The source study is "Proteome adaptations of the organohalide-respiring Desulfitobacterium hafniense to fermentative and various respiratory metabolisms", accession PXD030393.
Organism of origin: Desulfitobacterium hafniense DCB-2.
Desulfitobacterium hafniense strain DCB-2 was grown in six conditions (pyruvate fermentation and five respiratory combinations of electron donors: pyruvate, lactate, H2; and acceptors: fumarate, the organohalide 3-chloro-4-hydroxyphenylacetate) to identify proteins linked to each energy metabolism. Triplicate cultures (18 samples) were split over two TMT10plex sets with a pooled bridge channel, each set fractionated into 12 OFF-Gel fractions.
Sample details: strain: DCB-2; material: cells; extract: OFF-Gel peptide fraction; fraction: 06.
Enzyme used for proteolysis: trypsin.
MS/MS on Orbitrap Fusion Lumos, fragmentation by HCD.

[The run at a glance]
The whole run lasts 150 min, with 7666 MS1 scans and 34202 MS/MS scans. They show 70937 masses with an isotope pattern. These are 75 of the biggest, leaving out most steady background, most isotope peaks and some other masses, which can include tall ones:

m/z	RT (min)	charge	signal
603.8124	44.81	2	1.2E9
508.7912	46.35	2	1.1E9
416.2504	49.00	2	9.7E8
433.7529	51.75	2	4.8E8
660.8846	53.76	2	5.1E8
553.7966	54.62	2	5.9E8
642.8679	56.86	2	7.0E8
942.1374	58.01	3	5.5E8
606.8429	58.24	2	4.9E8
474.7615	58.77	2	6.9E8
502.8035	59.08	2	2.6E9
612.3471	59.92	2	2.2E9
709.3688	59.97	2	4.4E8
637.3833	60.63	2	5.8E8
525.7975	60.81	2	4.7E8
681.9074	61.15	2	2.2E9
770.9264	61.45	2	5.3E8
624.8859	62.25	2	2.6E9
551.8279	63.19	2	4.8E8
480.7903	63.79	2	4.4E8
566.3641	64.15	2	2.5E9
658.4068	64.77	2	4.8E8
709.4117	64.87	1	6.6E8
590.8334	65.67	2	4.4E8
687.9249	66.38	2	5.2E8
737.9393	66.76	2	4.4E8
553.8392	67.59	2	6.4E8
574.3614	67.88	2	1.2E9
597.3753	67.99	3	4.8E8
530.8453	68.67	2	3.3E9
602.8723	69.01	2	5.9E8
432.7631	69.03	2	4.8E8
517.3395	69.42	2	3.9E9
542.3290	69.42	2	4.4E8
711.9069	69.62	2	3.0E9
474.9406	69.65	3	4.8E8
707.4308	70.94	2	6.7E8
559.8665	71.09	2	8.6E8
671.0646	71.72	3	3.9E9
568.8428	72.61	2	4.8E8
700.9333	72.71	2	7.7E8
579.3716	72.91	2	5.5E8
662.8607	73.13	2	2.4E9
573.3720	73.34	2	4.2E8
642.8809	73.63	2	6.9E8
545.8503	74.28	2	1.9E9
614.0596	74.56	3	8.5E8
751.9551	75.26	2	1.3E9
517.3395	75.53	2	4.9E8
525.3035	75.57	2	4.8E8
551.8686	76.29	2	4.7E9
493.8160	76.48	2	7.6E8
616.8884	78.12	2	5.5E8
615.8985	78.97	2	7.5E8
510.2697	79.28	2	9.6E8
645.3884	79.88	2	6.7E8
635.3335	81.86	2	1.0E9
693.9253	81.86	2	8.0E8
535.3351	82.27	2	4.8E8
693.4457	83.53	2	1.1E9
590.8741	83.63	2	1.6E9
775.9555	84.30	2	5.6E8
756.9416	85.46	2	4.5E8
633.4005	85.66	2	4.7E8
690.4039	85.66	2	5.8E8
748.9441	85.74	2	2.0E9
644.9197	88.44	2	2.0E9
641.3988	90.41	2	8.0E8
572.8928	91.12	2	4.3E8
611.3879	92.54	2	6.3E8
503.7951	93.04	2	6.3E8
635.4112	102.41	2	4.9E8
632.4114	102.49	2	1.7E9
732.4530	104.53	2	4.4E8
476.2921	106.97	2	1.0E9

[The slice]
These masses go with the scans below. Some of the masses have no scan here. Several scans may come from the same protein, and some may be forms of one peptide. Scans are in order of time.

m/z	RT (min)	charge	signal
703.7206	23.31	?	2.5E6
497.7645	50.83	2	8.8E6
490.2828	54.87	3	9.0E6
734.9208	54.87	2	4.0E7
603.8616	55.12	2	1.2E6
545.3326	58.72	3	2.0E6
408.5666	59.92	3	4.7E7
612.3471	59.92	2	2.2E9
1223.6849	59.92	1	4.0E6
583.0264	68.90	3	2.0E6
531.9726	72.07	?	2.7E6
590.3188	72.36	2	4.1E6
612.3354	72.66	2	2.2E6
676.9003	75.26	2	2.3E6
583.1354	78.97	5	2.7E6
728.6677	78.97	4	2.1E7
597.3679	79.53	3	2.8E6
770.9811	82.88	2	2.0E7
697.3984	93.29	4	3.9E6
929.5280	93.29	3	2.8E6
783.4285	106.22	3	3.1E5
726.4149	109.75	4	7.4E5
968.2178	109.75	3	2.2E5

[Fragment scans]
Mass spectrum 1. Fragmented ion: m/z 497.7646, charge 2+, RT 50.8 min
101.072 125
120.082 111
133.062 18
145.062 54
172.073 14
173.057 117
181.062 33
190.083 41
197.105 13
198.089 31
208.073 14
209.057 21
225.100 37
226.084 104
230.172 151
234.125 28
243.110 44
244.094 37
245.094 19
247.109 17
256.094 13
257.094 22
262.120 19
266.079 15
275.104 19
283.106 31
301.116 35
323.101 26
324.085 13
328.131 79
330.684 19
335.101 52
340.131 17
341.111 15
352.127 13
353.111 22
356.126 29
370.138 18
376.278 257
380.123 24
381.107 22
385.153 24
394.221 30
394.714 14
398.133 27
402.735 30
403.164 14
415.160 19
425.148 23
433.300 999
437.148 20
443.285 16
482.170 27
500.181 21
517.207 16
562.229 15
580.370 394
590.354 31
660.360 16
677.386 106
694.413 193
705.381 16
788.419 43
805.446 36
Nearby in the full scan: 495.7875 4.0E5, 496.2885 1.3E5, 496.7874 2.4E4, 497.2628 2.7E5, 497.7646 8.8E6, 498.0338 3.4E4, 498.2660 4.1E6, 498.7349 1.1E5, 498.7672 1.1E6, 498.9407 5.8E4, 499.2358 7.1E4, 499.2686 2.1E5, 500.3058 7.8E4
First choice: GDQNFGK(+229.16)
Probability correct: 0.95
Protein: Putative cell wall binding repeat 2-containing protein (Dhaf_4483, B8FWI6)
Explained peaks:
m/z 101.072: imm Q
m/z 120.082: imm F
m/z 145.062: a2
m/z 173.057: b2
m/z 230.172: tag ion
m/z 234.125: internal NF-CO
m/z 243.110: internal QN
m/z 244.094: internal DQ
m/z 262.120: internal NF
m/z 283.106: b3-H2O
m/z 301.116: b3
m/z 376.278: y1
m/z 398.133: b4-NH3
m/z 415.160: b4
m/z 433.300: y2
m/z 562.229: b5
m/z 580.370: y3
m/z 677.386: y4-NH3
m/z 694.413: y4
m/z 805.446: y5-NH3

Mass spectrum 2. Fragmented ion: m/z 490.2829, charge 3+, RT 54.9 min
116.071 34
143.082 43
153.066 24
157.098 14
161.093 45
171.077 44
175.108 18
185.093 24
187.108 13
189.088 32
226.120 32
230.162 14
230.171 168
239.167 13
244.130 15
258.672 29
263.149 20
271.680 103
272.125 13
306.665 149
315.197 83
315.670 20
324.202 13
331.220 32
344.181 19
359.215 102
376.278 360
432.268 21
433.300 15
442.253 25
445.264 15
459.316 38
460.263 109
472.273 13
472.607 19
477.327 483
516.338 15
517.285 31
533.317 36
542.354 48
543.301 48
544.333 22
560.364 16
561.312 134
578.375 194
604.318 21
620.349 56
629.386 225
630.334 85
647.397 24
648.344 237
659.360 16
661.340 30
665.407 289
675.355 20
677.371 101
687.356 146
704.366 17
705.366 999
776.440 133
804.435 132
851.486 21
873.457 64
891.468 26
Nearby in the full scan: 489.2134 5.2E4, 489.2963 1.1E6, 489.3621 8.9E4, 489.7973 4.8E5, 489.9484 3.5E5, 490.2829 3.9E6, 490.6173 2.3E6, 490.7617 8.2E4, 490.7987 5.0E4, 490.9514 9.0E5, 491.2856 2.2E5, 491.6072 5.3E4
First choice: (+229.16)-ETTSGVSTTK(+229.16)
Probability correct: 0.99
Protein: Putative cell wall binding repeat 2-containing protein (Dhaf_4483, B8FWI6)
Explained peaks:
m/z 157.098: internal GV
m/z 161.093: internal TS-CO
m/z 171.077: internal TS-H2O
m/z 187.108: internal VS
m/z 189.088: internal TS
m/z 226.120: internal SGV-H2O
m/z 230.162: y2-H2O^2
m/z 230.171: tag ion
m/z 239.167: y2^2
m/z 244.130: internal SGV
m/z 324.202: y4-H2O^2
m/z 331.220: a1
m/z 359.215: b1
m/z 376.278: y1
m/z 432.268: a2
m/z 442.253: b2-H2O
m/z 459.316: y2-H2O
m/z 460.263: b2
m/z 477.327: y2
m/z 533.317: a3
m/z 543.301: b3-H2O
m/z 560.364: y3-H2O
m/z 561.312: b3
m/z 578.375: y3
m/z 620.349: a4
m/z 630.334: b4-H2O
m/z 647.397: y4-H2O
m/z 648.344: b4
m/z 665.407: y4
m/z 677.371: a5
m/z 687.356: b5-H2O
m/z 705.366: b5
m/z 776.440: a6
m/z 804.435: b6
m/z 873.457: b7-H2O
m/z 891.468: b7

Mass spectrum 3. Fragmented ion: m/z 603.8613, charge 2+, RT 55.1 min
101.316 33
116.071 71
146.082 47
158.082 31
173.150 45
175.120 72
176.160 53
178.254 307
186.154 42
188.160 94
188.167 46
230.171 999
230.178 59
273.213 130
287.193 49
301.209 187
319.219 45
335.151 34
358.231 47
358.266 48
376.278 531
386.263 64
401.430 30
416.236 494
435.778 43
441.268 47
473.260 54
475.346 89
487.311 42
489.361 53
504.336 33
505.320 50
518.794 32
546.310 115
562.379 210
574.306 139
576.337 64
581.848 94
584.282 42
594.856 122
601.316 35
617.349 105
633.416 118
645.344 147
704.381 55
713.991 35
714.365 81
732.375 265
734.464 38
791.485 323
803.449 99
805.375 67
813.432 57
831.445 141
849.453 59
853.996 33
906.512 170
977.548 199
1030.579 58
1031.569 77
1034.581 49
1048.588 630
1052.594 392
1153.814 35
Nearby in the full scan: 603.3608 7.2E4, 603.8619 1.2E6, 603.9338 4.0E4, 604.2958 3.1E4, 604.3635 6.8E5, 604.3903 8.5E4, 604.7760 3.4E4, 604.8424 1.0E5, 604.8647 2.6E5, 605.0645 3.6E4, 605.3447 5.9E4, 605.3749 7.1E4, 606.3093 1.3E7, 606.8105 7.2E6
First choice: (+229.16)-ADGTASVK(+229.16)
Probability correct: 0.99
Protein: Putative cell wall binding repeat 2-containing protein (Dhaf_4483, B8FWI6)
Explained peaks:
m/z 230.171: tag ion
m/z 273.213: a1
m/z 301.209: b1
m/z 358.266: y1-H2O
m/z 376.278: y1
m/z 416.236: b2
m/z 473.260: b3
m/z 475.346: y2
m/z 546.310: a4
m/z 562.379: y3
m/z 574.306: b4
m/z 594.856: parent-H2O^2
m/z 617.349: a5
m/z 633.416: y4
m/z 645.344: b5
m/z 704.381: a6
m/z 714.365: b6-H2O
m/z 732.375: b6
m/z 734.464: y5
m/z 791.485: y6
m/z 803.449: a7
m/z 813.432: b7-H2O
m/z 831.445: b7
m/z 906.512: y7

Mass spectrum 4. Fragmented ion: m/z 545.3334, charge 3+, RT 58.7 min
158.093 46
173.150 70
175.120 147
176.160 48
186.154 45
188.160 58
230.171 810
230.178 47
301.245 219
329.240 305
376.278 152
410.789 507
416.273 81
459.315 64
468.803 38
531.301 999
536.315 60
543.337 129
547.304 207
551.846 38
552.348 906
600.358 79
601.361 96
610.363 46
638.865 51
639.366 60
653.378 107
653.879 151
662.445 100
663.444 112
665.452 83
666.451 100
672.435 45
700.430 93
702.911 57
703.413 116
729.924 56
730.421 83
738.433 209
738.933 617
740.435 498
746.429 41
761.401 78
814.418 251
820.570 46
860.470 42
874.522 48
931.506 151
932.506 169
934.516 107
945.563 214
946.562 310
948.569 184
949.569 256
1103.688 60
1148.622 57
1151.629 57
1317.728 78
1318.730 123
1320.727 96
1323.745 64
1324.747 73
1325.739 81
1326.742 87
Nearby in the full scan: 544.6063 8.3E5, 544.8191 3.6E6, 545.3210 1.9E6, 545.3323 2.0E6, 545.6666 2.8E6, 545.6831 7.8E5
First choice: (+229.16)-VSDPADSK(+229.16)K(+229.16)
Probability correct: 0.90
Protein: Putative cell wall binding repeat 2-containing protein (Dhaf_4483, B8FWI6)
Explained peaks:
m/z 230.171: tag ion
m/z 301.245: a1
m/z 329.240: b1
m/z 376.278: y1
m/z 410.789: y3^2
m/z 416.273: b2
m/z 531.301: b3
m/z 543.337: y6-H2O^2
m/z 552.348: y6^2
m/z 653.378: y8^2
m/z 653.879: y8^2 isotope
m/z 814.418: b6
m/z 820.570: y3
m/z 1103.688: y6

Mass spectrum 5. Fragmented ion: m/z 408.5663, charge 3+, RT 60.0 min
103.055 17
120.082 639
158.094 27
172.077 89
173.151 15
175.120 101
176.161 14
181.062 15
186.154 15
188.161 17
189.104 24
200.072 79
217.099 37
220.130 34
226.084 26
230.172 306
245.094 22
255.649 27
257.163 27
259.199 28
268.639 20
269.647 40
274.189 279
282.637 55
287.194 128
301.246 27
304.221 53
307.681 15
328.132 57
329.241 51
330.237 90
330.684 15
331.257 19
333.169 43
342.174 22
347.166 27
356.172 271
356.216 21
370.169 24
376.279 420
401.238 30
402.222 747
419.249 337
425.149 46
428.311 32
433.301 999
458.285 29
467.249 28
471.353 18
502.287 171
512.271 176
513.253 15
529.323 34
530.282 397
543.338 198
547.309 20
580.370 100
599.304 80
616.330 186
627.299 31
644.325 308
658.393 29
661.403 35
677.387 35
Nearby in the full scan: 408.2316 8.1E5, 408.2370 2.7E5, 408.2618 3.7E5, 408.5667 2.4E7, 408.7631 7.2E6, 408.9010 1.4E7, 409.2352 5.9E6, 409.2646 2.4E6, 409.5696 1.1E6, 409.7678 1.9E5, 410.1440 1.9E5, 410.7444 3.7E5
Relative to scan 1, this peptide measures about 229.16 Da heavier. The peaks in common include that scan's y1, y2 and y3. Shifted by that mass: that scan's b2 to 402.222, b3 to 530.282, b4 to 644.325.
First choice: (+229.16)-GDQNFGK(+229.16)
Probability correct: 0.98
Protein: Putative cell wall binding repeat 2-containing protein (Dhaf_4483, B8FWI6)
Explained peaks:
m/z 120.082: imm F
m/z 230.172: tag ion
m/z 259.199: a1
m/z 287.194: b1
m/z 376.279: y1
m/z 402.222: b2
m/z 433.301: y2
m/z 502.287: a3
m/z 512.271: b3-H2O
m/z 513.253: b3-NH3
m/z 530.282: b3
m/z 580.370: y3
m/z 616.330: a4
m/z 627.299: b4-NH3
m/z 644.325: b4
m/z 677.387: y4-NH3

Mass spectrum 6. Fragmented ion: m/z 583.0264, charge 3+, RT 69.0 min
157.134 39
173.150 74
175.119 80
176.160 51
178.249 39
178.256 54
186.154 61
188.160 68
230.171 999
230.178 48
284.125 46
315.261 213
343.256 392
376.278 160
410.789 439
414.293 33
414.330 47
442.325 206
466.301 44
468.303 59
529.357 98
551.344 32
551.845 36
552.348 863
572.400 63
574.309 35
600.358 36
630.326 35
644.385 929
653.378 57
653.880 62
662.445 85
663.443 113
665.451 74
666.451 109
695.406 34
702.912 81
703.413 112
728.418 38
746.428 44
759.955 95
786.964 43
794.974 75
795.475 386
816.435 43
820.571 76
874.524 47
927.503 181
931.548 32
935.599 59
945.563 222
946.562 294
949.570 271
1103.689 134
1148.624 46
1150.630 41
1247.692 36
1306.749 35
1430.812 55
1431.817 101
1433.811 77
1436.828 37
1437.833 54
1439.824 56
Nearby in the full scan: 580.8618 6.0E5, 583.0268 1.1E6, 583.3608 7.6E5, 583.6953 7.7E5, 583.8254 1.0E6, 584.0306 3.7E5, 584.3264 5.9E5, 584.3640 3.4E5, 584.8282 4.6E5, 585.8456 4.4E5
Against scan 4, this peptide measures about 113.08 Da heavier. Shared peaks include scan 4's y1, y3, y3^2, y6, y6^2 and y8^2. Moved by the same mass: scan 4's b1 to 442.325 (b2 here), b2 to 529.357 (b3 here), b3 to 644.385 (b4 here), b6 to 927.503 (b7 here).
First choice: (+229.16)-LVSDPADSK(+229.16)K(+229.16)
Probability correct: 0.99
Protein: Putative cell wall binding repeat 2-containing protein (Dhaf_4483, B8FWI6)
Explained peaks:
m/z 230.171: tag ion
m/z 284.125: internal DPA
m/z 315.261: a1
m/z 343.256: b1
m/z 376.278: y1
m/z 410.789: y3^2
m/z 414.330: a2
m/z 442.325: b2
m/z 468.303: y4^2
m/z 529.357: b3
m/z 552.348: y6^2
m/z 644.385: b4
m/z 653.378: y8^2
m/z 653.880: y8^2 isotope
m/z 702.912: y9^2
m/z 703.413: y9^2 isotope
m/z 728.418: internal PADSK(+229.16)
m/z 820.571: y3
m/z 927.503: b7
m/z 935.599: y4
m/z 1103.689: y6

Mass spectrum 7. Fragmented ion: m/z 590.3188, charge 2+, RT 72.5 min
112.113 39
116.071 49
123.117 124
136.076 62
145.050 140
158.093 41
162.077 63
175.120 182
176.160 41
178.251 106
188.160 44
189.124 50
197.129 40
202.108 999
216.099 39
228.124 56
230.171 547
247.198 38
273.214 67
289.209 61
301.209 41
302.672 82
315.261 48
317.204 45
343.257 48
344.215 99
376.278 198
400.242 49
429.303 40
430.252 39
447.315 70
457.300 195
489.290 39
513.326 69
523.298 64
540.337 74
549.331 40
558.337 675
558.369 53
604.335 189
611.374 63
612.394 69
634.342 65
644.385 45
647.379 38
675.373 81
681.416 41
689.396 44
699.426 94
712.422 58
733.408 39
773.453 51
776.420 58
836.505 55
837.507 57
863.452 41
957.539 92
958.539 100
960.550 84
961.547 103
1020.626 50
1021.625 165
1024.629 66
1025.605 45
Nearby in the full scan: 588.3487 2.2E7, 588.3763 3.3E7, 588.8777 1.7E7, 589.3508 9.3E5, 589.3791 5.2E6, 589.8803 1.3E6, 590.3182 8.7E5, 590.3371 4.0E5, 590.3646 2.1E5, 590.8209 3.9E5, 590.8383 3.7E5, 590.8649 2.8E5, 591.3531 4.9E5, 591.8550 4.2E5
First choice: (+229.16)-NLM(+15.99)ATSQIG
Probability correct: 0.85
Protein: Putative cell wall binding repeat 2-containing protein (Dhaf_4483, B8FWI6)
Explained peaks:
m/z 189.124: y2
m/z 230.171: tag ion
m/z 344.215: b1
m/z 429.303: a2
m/z 457.300: b2
m/z 540.337: b3-CH4SO
m/z 604.335: b3
m/z 611.374: b4-CH4SO
m/z 647.379: a4
m/z 675.373: b4
m/z 712.422: b5-CH4SO
m/z 776.420: b5
m/z 863.452: b6

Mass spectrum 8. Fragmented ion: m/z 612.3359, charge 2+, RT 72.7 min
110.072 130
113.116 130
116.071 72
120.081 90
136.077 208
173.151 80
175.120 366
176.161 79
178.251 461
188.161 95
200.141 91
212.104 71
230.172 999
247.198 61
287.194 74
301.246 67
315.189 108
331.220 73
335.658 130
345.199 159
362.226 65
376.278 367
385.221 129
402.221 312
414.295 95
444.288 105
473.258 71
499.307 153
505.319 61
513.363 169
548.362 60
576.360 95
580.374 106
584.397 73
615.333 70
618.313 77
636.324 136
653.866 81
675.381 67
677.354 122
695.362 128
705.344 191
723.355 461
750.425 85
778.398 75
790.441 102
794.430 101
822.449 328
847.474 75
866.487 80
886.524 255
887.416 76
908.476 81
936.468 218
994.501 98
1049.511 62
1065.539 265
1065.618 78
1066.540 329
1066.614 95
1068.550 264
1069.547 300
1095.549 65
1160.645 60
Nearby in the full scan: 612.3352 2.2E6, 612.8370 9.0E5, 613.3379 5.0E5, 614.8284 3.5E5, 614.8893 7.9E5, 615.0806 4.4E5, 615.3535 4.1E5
First choice: (+229.16)-GDFSSVNIR
Probability correct: 0.99
Protein: Putative cell wall binding repeat 2-containing protein (Dhaf_4483, B8FWI6)
Explained peaks:
m/z 120.081: imm F
m/z 175.120: y1
m/z 230.172: tag ion
m/z 287.194: b1
m/z 385.221: y3-NH3
m/z 402.221: b2
m/z 618.313: b4-H2O
m/z 636.324: b4
m/z 675.381: y6
m/z 695.362: a5
m/z 705.344: b5-H2O
m/z 723.355: b5
m/z 822.449: y7
m/z 908.476: a7
m/z 936.468: b7

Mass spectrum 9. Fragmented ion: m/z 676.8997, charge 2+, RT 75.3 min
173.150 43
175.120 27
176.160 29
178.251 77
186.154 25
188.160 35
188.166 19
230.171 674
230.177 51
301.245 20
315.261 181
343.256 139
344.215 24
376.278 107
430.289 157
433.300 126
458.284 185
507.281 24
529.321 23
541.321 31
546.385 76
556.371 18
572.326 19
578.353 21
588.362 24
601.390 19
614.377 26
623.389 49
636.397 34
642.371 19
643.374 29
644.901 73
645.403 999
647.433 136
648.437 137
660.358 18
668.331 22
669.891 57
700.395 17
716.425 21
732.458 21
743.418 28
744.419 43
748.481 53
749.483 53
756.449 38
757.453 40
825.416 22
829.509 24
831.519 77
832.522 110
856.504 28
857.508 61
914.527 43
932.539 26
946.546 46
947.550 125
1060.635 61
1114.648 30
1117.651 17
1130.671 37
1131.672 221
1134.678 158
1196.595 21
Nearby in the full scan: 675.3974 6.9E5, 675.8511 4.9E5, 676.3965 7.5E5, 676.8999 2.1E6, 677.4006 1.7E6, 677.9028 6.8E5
First choice: (+229.16)-IDM(+15.99)TTLGK(+229.16)
Probability correct: 0.99
Protein: Putative cell wall binding repeat 2-containing protein (Dhaf_4483, B8FWI6)
Explained peaks:
m/z 230.171: tag ion
m/z 315.261: a1
m/z 343.256: b1
m/z 376.278: y1
m/z 430.289: a2
m/z 433.300: y2
m/z 458.284: b2
m/z 541.321: b3-CH4SO
m/z 546.385: y3
m/z 642.371: b4-CH4SO
m/z 644.901: parent-CH4SO^2
m/z 647.433: y4
m/z 743.418: b5-CH4SO
m/z 748.481: y5
m/z 831.519: y6-CH4SO
m/z 856.504: b6-CH4SO
m/z 946.546: y7-CH4SO

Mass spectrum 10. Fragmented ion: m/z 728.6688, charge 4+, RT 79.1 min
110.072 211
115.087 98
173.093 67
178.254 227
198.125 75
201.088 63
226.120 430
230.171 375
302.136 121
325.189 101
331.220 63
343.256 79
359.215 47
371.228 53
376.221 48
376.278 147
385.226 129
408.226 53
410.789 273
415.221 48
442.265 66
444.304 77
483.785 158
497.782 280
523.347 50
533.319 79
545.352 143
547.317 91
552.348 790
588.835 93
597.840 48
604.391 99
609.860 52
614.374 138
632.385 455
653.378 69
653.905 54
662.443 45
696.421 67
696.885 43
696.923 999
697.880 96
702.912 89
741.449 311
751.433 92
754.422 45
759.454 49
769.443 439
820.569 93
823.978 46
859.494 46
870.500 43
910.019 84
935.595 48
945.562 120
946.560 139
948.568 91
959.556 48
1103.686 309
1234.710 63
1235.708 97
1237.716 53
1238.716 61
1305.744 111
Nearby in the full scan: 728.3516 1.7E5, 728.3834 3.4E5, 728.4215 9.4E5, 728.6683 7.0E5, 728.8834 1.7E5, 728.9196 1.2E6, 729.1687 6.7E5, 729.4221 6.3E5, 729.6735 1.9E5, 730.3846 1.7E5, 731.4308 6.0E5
Relative to scan 6, the neutral mass is about 1164.59 Da heavier. Shared peaks include scan 6's y1, y3, y3^2, y4, y6, y6^2, y8^2 and y9^2.
First choice: (+229.16)-LTTSHPQVTAELVSDPADSK(+229.16)K(+229.16)
Probability correct: 0.99
Protein: Putative cell wall binding repeat 2-containing protein (Dhaf_4483, B8FWI6)
Explained peaks:
m/z 110.072: imm H
m/z 173.093: internal TA
m/z 198.125: internal PQ-CO
m/z 201.088: internal AE
m/z 226.120: internal PQ
m/z 230.171: tag ion
m/z 302.136: internal TAE
m/z 325.189: internal PQV
m/z 343.256: b1
m/z 376.221: b5-H2O^2
m/z 376.278: y1
m/z 385.226: b5^2
m/z 410.789: y3^2
m/z 415.221: internal TAEL
m/z 444.304: b2
m/z 497.782: b7^2
m/z 545.352: b3
m/z 547.317: b8^2
m/z 552.348: y6^2
m/z 588.835: b9-H2O^2
m/z 597.840: b9^2
m/z 604.391: a4
m/z 609.860: y7^2
m/z 614.374: b4-H2O
m/z 632.385: b4
m/z 653.378: y8^2
m/z 697.880: b11^2
m/z 702.912: y9^2
m/z 741.449: a5
m/z 751.433: b5-H2O
m/z 754.422: b12^2
m/z 759.454: y10^2
m/z 769.443: b5
m/z 820.569: y3
m/z 823.978: y11^2
m/z 859.494: y12^2
m/z 910.019: y13^2
m/z 935.595: y4
m/z 959.556: y14^2
m/z 1103.686: y6
m/z 1305.744: y8

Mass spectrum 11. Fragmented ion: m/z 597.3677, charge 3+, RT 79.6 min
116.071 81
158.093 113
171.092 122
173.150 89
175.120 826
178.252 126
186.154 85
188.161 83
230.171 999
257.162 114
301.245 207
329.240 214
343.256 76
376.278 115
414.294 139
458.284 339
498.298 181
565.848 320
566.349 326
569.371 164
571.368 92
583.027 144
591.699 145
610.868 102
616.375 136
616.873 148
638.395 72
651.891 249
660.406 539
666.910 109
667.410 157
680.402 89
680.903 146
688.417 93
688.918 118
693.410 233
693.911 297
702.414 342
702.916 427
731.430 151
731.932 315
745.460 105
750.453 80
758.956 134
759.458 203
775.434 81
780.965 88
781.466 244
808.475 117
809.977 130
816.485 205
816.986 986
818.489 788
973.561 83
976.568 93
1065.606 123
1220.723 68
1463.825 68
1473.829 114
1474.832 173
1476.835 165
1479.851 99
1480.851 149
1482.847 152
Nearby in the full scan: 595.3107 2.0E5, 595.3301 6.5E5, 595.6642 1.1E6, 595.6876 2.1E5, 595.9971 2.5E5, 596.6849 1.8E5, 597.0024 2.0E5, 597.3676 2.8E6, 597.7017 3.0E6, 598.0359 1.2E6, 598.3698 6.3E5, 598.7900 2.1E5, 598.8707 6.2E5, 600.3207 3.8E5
First choice: (+229.16)-VEISK(+229.16)DTATLVR
Probability correct: 0.99
Protein: Putative cell wall binding repeat 2-containing protein (Dhaf_4483, B8FWI6)
Explained peaks:
m/z 158.093: y1-NH3
m/z 175.120: y1
m/z 230.171: tag ion
m/z 257.162: y2-NH3
m/z 301.245: a1
m/z 329.240: b1
m/z 458.284: b2
m/z 565.848: b6^2
m/z 566.349: b6^2 isotope
m/z 571.368: b3
m/z 616.375: b7^2
m/z 616.873: b7^2 isotope
m/z 651.891: b8^2
m/z 660.406: y6
m/z 666.910: y10^2
m/z 667.410: y10^2 isotope
m/z 693.410: b9-H2O^2
m/z 693.911: b9-H2O^2 isotope
m/z 702.414: b9^2
m/z 702.916: b9^2 isotope
m/z 731.430: y11^2
m/z 758.956: b10^2
m/z 759.458: b10^2 isotope
m/z 775.434: y7

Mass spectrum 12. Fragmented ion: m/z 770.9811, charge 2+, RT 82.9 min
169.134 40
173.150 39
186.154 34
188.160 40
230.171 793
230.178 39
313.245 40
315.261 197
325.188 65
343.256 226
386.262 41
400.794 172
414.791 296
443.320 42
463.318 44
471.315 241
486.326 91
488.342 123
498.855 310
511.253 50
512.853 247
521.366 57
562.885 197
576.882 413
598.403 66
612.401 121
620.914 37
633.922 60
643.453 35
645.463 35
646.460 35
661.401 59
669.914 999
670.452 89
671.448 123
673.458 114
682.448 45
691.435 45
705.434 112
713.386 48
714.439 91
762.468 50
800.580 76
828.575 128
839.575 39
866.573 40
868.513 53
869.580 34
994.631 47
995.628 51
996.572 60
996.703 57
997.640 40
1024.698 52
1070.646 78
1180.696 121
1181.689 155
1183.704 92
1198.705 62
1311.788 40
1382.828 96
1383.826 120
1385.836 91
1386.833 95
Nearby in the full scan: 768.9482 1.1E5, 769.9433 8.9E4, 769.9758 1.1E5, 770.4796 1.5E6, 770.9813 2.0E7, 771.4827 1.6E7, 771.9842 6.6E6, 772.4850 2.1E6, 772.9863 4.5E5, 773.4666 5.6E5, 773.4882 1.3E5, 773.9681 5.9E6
First choice: (+229.16)-IQK(+229.16)PVQADAL
Probability correct: 0.99
Protein: Putative cell wall binding repeat 2-containing protein (Dhaf_4483, B8FWI6)
Explained peaks:
m/z 230.171: tag ion
m/z 315.261: a1
m/z 325.188: internal PVQ
m/z 343.256: b1
m/z 443.320: a2
m/z 471.315: b2
m/z 486.326: internal QK(+229.16)
m/z 511.253: internal PVQAD
m/z 512.853: b5^2
m/z 576.882: b6^2
m/z 612.401: b7^2
m/z 661.401: b8-NH3^2
m/z 669.914: b8^2
m/z 682.448: internal QK(+229.16)PV
m/z 705.434: b9^2
m/z 713.386: y7
m/z 762.468: parent-NH3^2
m/z 800.580: a3
m/z 828.575: b3
m/z 996.703: a5
m/z 1024.698: b5
m/z 1070.646: y8
m/z 1180.696: y9-H2O
m/z 1181.689: y9-NH3
m/z 1198.705: y9

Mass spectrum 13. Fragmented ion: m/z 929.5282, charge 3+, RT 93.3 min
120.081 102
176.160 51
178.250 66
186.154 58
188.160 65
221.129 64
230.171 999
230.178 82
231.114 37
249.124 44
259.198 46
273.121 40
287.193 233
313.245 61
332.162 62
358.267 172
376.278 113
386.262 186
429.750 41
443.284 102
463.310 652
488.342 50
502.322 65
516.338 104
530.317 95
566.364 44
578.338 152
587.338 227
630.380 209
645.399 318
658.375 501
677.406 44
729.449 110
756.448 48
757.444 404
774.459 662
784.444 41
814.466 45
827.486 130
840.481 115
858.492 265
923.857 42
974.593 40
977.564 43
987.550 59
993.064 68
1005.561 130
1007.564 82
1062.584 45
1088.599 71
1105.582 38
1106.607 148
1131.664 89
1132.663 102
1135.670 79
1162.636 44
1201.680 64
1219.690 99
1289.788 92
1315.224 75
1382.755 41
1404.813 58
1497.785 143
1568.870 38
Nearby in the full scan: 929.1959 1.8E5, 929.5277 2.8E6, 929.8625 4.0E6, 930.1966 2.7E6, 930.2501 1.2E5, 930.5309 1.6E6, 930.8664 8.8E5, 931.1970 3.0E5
First choice: (+229.16)-GVGSGAVTFTLYDGTK(+229.16)PVDSK(+229.16)
Probability correct: 0.99
Protein: Putative cell wall binding repeat 2-containing protein (Dhaf_4483, B8FWI6)
Explained peaks:
m/z 120.081: imm F
m/z 221.129: internal TF-CO
m/z 230.171: tag ion
m/z 231.114: internal TF-H2O
m/z 249.124: internal TF
m/z 259.198: a1
m/z 273.121: internal GSGA
m/z 287.193: b1
m/z 358.267: a2
m/z 376.278: y1
m/z 386.262: b2
m/z 443.284: b3
m/z 463.310: y2
m/z 502.322: a4
m/z 516.338: internal GTK(+229.16)
m/z 530.317: b4
m/z 566.364: y6^2
m/z 578.338: y3
m/z 587.338: b5
m/z 630.380: a6
m/z 645.399: y8^2
m/z 658.375: b6
m/z 677.406: y4
m/z 729.449: a7
m/z 756.448: y5-H2O
m/z 757.444: b7
m/z 774.459: y5
m/z 784.444: y10^2
m/z 840.481: b8-H2O
m/z 858.492: b8
m/z 923.857: parent-NH3^3
m/z 977.564: a9
m/z 987.550: b9-H2O
m/z 1005.561: b9
m/z 1088.599: b10-H2O
m/z 1106.607: b10
m/z 1162.636: b19^2
m/z 1201.680: b11-H2O
m/z 1219.690: b11
m/z 1289.788: y8
m/z 1382.755: b12
m/z 1404.813: y9
m/z 1497.785: b13

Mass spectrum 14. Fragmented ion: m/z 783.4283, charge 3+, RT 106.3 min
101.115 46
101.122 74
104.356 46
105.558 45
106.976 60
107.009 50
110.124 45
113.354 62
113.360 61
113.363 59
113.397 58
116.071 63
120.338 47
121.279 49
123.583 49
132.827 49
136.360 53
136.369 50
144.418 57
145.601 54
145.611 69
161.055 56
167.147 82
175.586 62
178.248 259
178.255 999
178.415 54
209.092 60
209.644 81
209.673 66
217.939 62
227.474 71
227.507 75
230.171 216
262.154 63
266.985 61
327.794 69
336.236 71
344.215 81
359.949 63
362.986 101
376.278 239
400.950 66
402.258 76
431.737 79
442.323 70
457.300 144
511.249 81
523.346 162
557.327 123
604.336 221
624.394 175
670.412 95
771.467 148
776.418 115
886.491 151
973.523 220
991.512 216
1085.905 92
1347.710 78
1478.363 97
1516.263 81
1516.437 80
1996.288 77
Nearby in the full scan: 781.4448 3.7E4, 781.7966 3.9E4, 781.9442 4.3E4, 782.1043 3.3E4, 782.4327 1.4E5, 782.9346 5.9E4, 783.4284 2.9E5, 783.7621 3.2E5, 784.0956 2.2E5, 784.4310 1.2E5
Compared with scan 7, this peptide measures about 1168.64 Da heavier. Recurring here: that scan's b1, b2, b3 and b5.
First choice: (+229.16)-NLM(+15.99)ATSQIGTLSDFTFK(+229.16)
Probability correct: 0.99
Protein: Putative cell wall binding repeat 2-containing protein (Dhaf_4483, B8FWI6)
Explained peaks:
m/z 230.171: tag ion
m/z 344.215: b1
m/z 376.278: y1
m/z 457.300: b2
m/z 523.346: y2
m/z 604.336: b3
m/z 624.394: y3
m/z 771.467: y4
m/z 776.418: b5
m/z 886.491: y5
m/z 973.523: y6
m/z 991.512: b7

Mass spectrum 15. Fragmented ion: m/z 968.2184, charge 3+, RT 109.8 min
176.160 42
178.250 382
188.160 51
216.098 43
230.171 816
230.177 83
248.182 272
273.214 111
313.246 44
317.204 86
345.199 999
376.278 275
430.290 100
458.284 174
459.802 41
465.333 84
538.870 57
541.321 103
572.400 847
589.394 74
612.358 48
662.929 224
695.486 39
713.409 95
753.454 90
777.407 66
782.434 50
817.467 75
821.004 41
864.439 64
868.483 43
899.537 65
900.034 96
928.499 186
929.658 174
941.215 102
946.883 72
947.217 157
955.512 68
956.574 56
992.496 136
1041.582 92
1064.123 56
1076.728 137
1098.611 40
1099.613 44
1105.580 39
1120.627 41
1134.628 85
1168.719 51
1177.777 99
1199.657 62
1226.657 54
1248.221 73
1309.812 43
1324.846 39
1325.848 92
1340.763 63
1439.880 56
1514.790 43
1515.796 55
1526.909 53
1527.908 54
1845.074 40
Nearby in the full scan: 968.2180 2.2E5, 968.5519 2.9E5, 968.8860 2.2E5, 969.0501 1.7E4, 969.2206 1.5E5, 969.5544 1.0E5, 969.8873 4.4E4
First choice: (+229.16)-N(+0.98)LM(+15.99)ATSQIGTLSDFTFK(+229.16)PVK(+229.16)
Probability correct: 0.99
Protein: Putative cell wall binding repeat 2-containing protein (Dhaf_4483, B8FWI6)
Explained peaks:
m/z 216.098: internal SQ
m/z 230.171: tag ion
m/z 317.204: a1
m/z 345.199: b1
m/z 376.278: y1
m/z 430.290: a2
m/z 458.284: b2
m/z 465.333: y4^2
m/z 538.870: y5^2
m/z 541.321: b3-CH4SO
m/z 572.400: y3
m/z 589.394: y6^2
m/z 612.358: b4-CH4SO
m/z 662.929: y7^2
m/z 713.409: b5-CH4SO
m/z 753.454: internal FTFK(+229.16)
m/z 777.407: b5
m/z 864.439: b6
m/z 899.537: y12^2
m/z 900.034: y12^2 isotope
m/z 928.499: b7-CH4SO
m/z 929.658: y4
m/z 946.883: parent-CH4SO^3
m/z 947.217: parent-CH4SO^3 isotope
m/z 992.496: b7
m/z 1041.582: b8-CH4SO
m/z 1076.728: y5
m/z 1098.611: b9-CH4SO
m/z 1099.613: b9-CH4SO isotope
m/z 1105.580: b8
m/z 1177.777: y6
m/z 1199.657: b10-CH4SO
m/z 1324.846: y7
m/z 1439.880: y8
m/z 1514.790: b13-CH4SO
m/z 1515.796: b13-CH4SO isotope
m/z 1526.909: y9
m/z 1527.908: y9 isotope

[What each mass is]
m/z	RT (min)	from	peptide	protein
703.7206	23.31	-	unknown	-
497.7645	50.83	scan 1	GDQNFGK(+229.16)	Putative cell wall binding repeat 2-containing protein (B8FWI6)
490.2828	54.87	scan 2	(+229.16)-ETTSGVSTTK(+229.16)	Putative cell wall binding repeat 2-containing protein (B8FWI6)
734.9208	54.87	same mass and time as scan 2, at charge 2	(+229.16)-ETTSGVSTTK(+229.16)	Putative cell wall binding repeat 2-containing protein (B8FWI6)
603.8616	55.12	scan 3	(+229.16)-ADGTASVK(+229.16)	Putative cell wall binding repeat 2-containing protein (B8FWI6)
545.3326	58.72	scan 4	(+229.16)-VSDPADSK(+229.16)K(+229.16)	Putative cell wall binding repeat 2-containing protein (B8FWI6)
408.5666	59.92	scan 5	(+229.16)-GDQNFGK(+229.16)	Putative cell wall binding repeat 2-containing protein (B8FWI6)
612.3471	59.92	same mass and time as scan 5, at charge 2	(+229.16)-GDQNFGK(+229.16)	Putative cell wall binding repeat 2-containing protein (B8FWI6)
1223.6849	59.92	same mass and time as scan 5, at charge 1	(+229.16)-GDQNFGK(+229.16)	Putative cell wall binding repeat 2-containing protein (B8FWI6)
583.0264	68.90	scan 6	(+229.16)-LVSDPADSK(+229.16)K(+229.16)	Putative cell wall binding repeat 2-containing protein (B8FWI6)
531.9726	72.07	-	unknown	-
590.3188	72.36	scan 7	(+229.16)-NLM(+15.99)ATSQIG	Putative cell wall binding repeat 2-containing protein (B8FWI6)
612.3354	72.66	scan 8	(+229.16)-GDFSSVNIR	Putative cell wall binding repeat 2-containing protein (B8FWI6)
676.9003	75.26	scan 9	(+229.16)-IDM(+15.99)TTLGK(+229.16)	Putative cell wall binding repeat 2-containing protein (B8FWI6)
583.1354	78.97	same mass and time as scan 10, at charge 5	(+229.16)-LTTSHPQVTAELVSDPADSK(+229.16)K(+229.16)	Putative cell wall binding repeat 2-containing protein (B8FWI6)
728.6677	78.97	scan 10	(+229.16)-LTTSHPQVTAELVSDPADSK(+229.16)K(+229.16)	Putative cell wall binding repeat 2-containing protein (B8FWI6)
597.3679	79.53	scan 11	(+229.16)-VEISK(+229.16)DTATLVR	Putative cell wall binding repeat 2-containing protein (B8FWI6)
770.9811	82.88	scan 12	(+229.16)-IQK(+229.16)PVQADAL	Putative cell wall binding repeat 2-containing protein (B8FWI6)
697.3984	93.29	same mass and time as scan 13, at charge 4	(+229.16)-GVGSGAVTFTLYDGTK(+229.16)PVDSK(+229.16)	Putative cell wall binding repeat 2-containing protein (B8FWI6)
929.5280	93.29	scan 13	(+229.16)-GVGSGAVTFTLYDGTK(+229.16)PVDSK(+229.16)	Putative cell wall binding repeat 2-containing protein (B8FWI6)
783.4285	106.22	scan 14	(+229.16)-NLM(+15.99)ATSQIGTLSDFTFK(+229.16)	Putative cell wall binding repeat 2-containing protein (B8FWI6)
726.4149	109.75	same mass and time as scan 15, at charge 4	(+229.16)-N(+0.98)LM(+15.99)ATSQIGTLSDFTFK(+229.16)PVK(+229.16)	Putative cell wall binding repeat 2-containing protein (B8FWI6)
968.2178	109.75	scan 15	(+229.16)-N(+0.98)LM(+15.99)ATSQIGTLSDFTFK(+229.16)PVK(+229.16)	Putative cell wall binding repeat 2-containing protein (B8FWI6)

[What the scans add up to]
- Scans 1, 2, 3, 4, 5, 6, 7, 8, 9, 10, 11, 12, 13, 14 and 15: 14 peptides of Putative cell wall binding repeat 2-containing protein (Dhaf_4483, B8FWI6). These scans cover residues 484-513, 557-584, 668-679, 681-688, 713-731, 781-788 and 852-872 of its 1135 residues.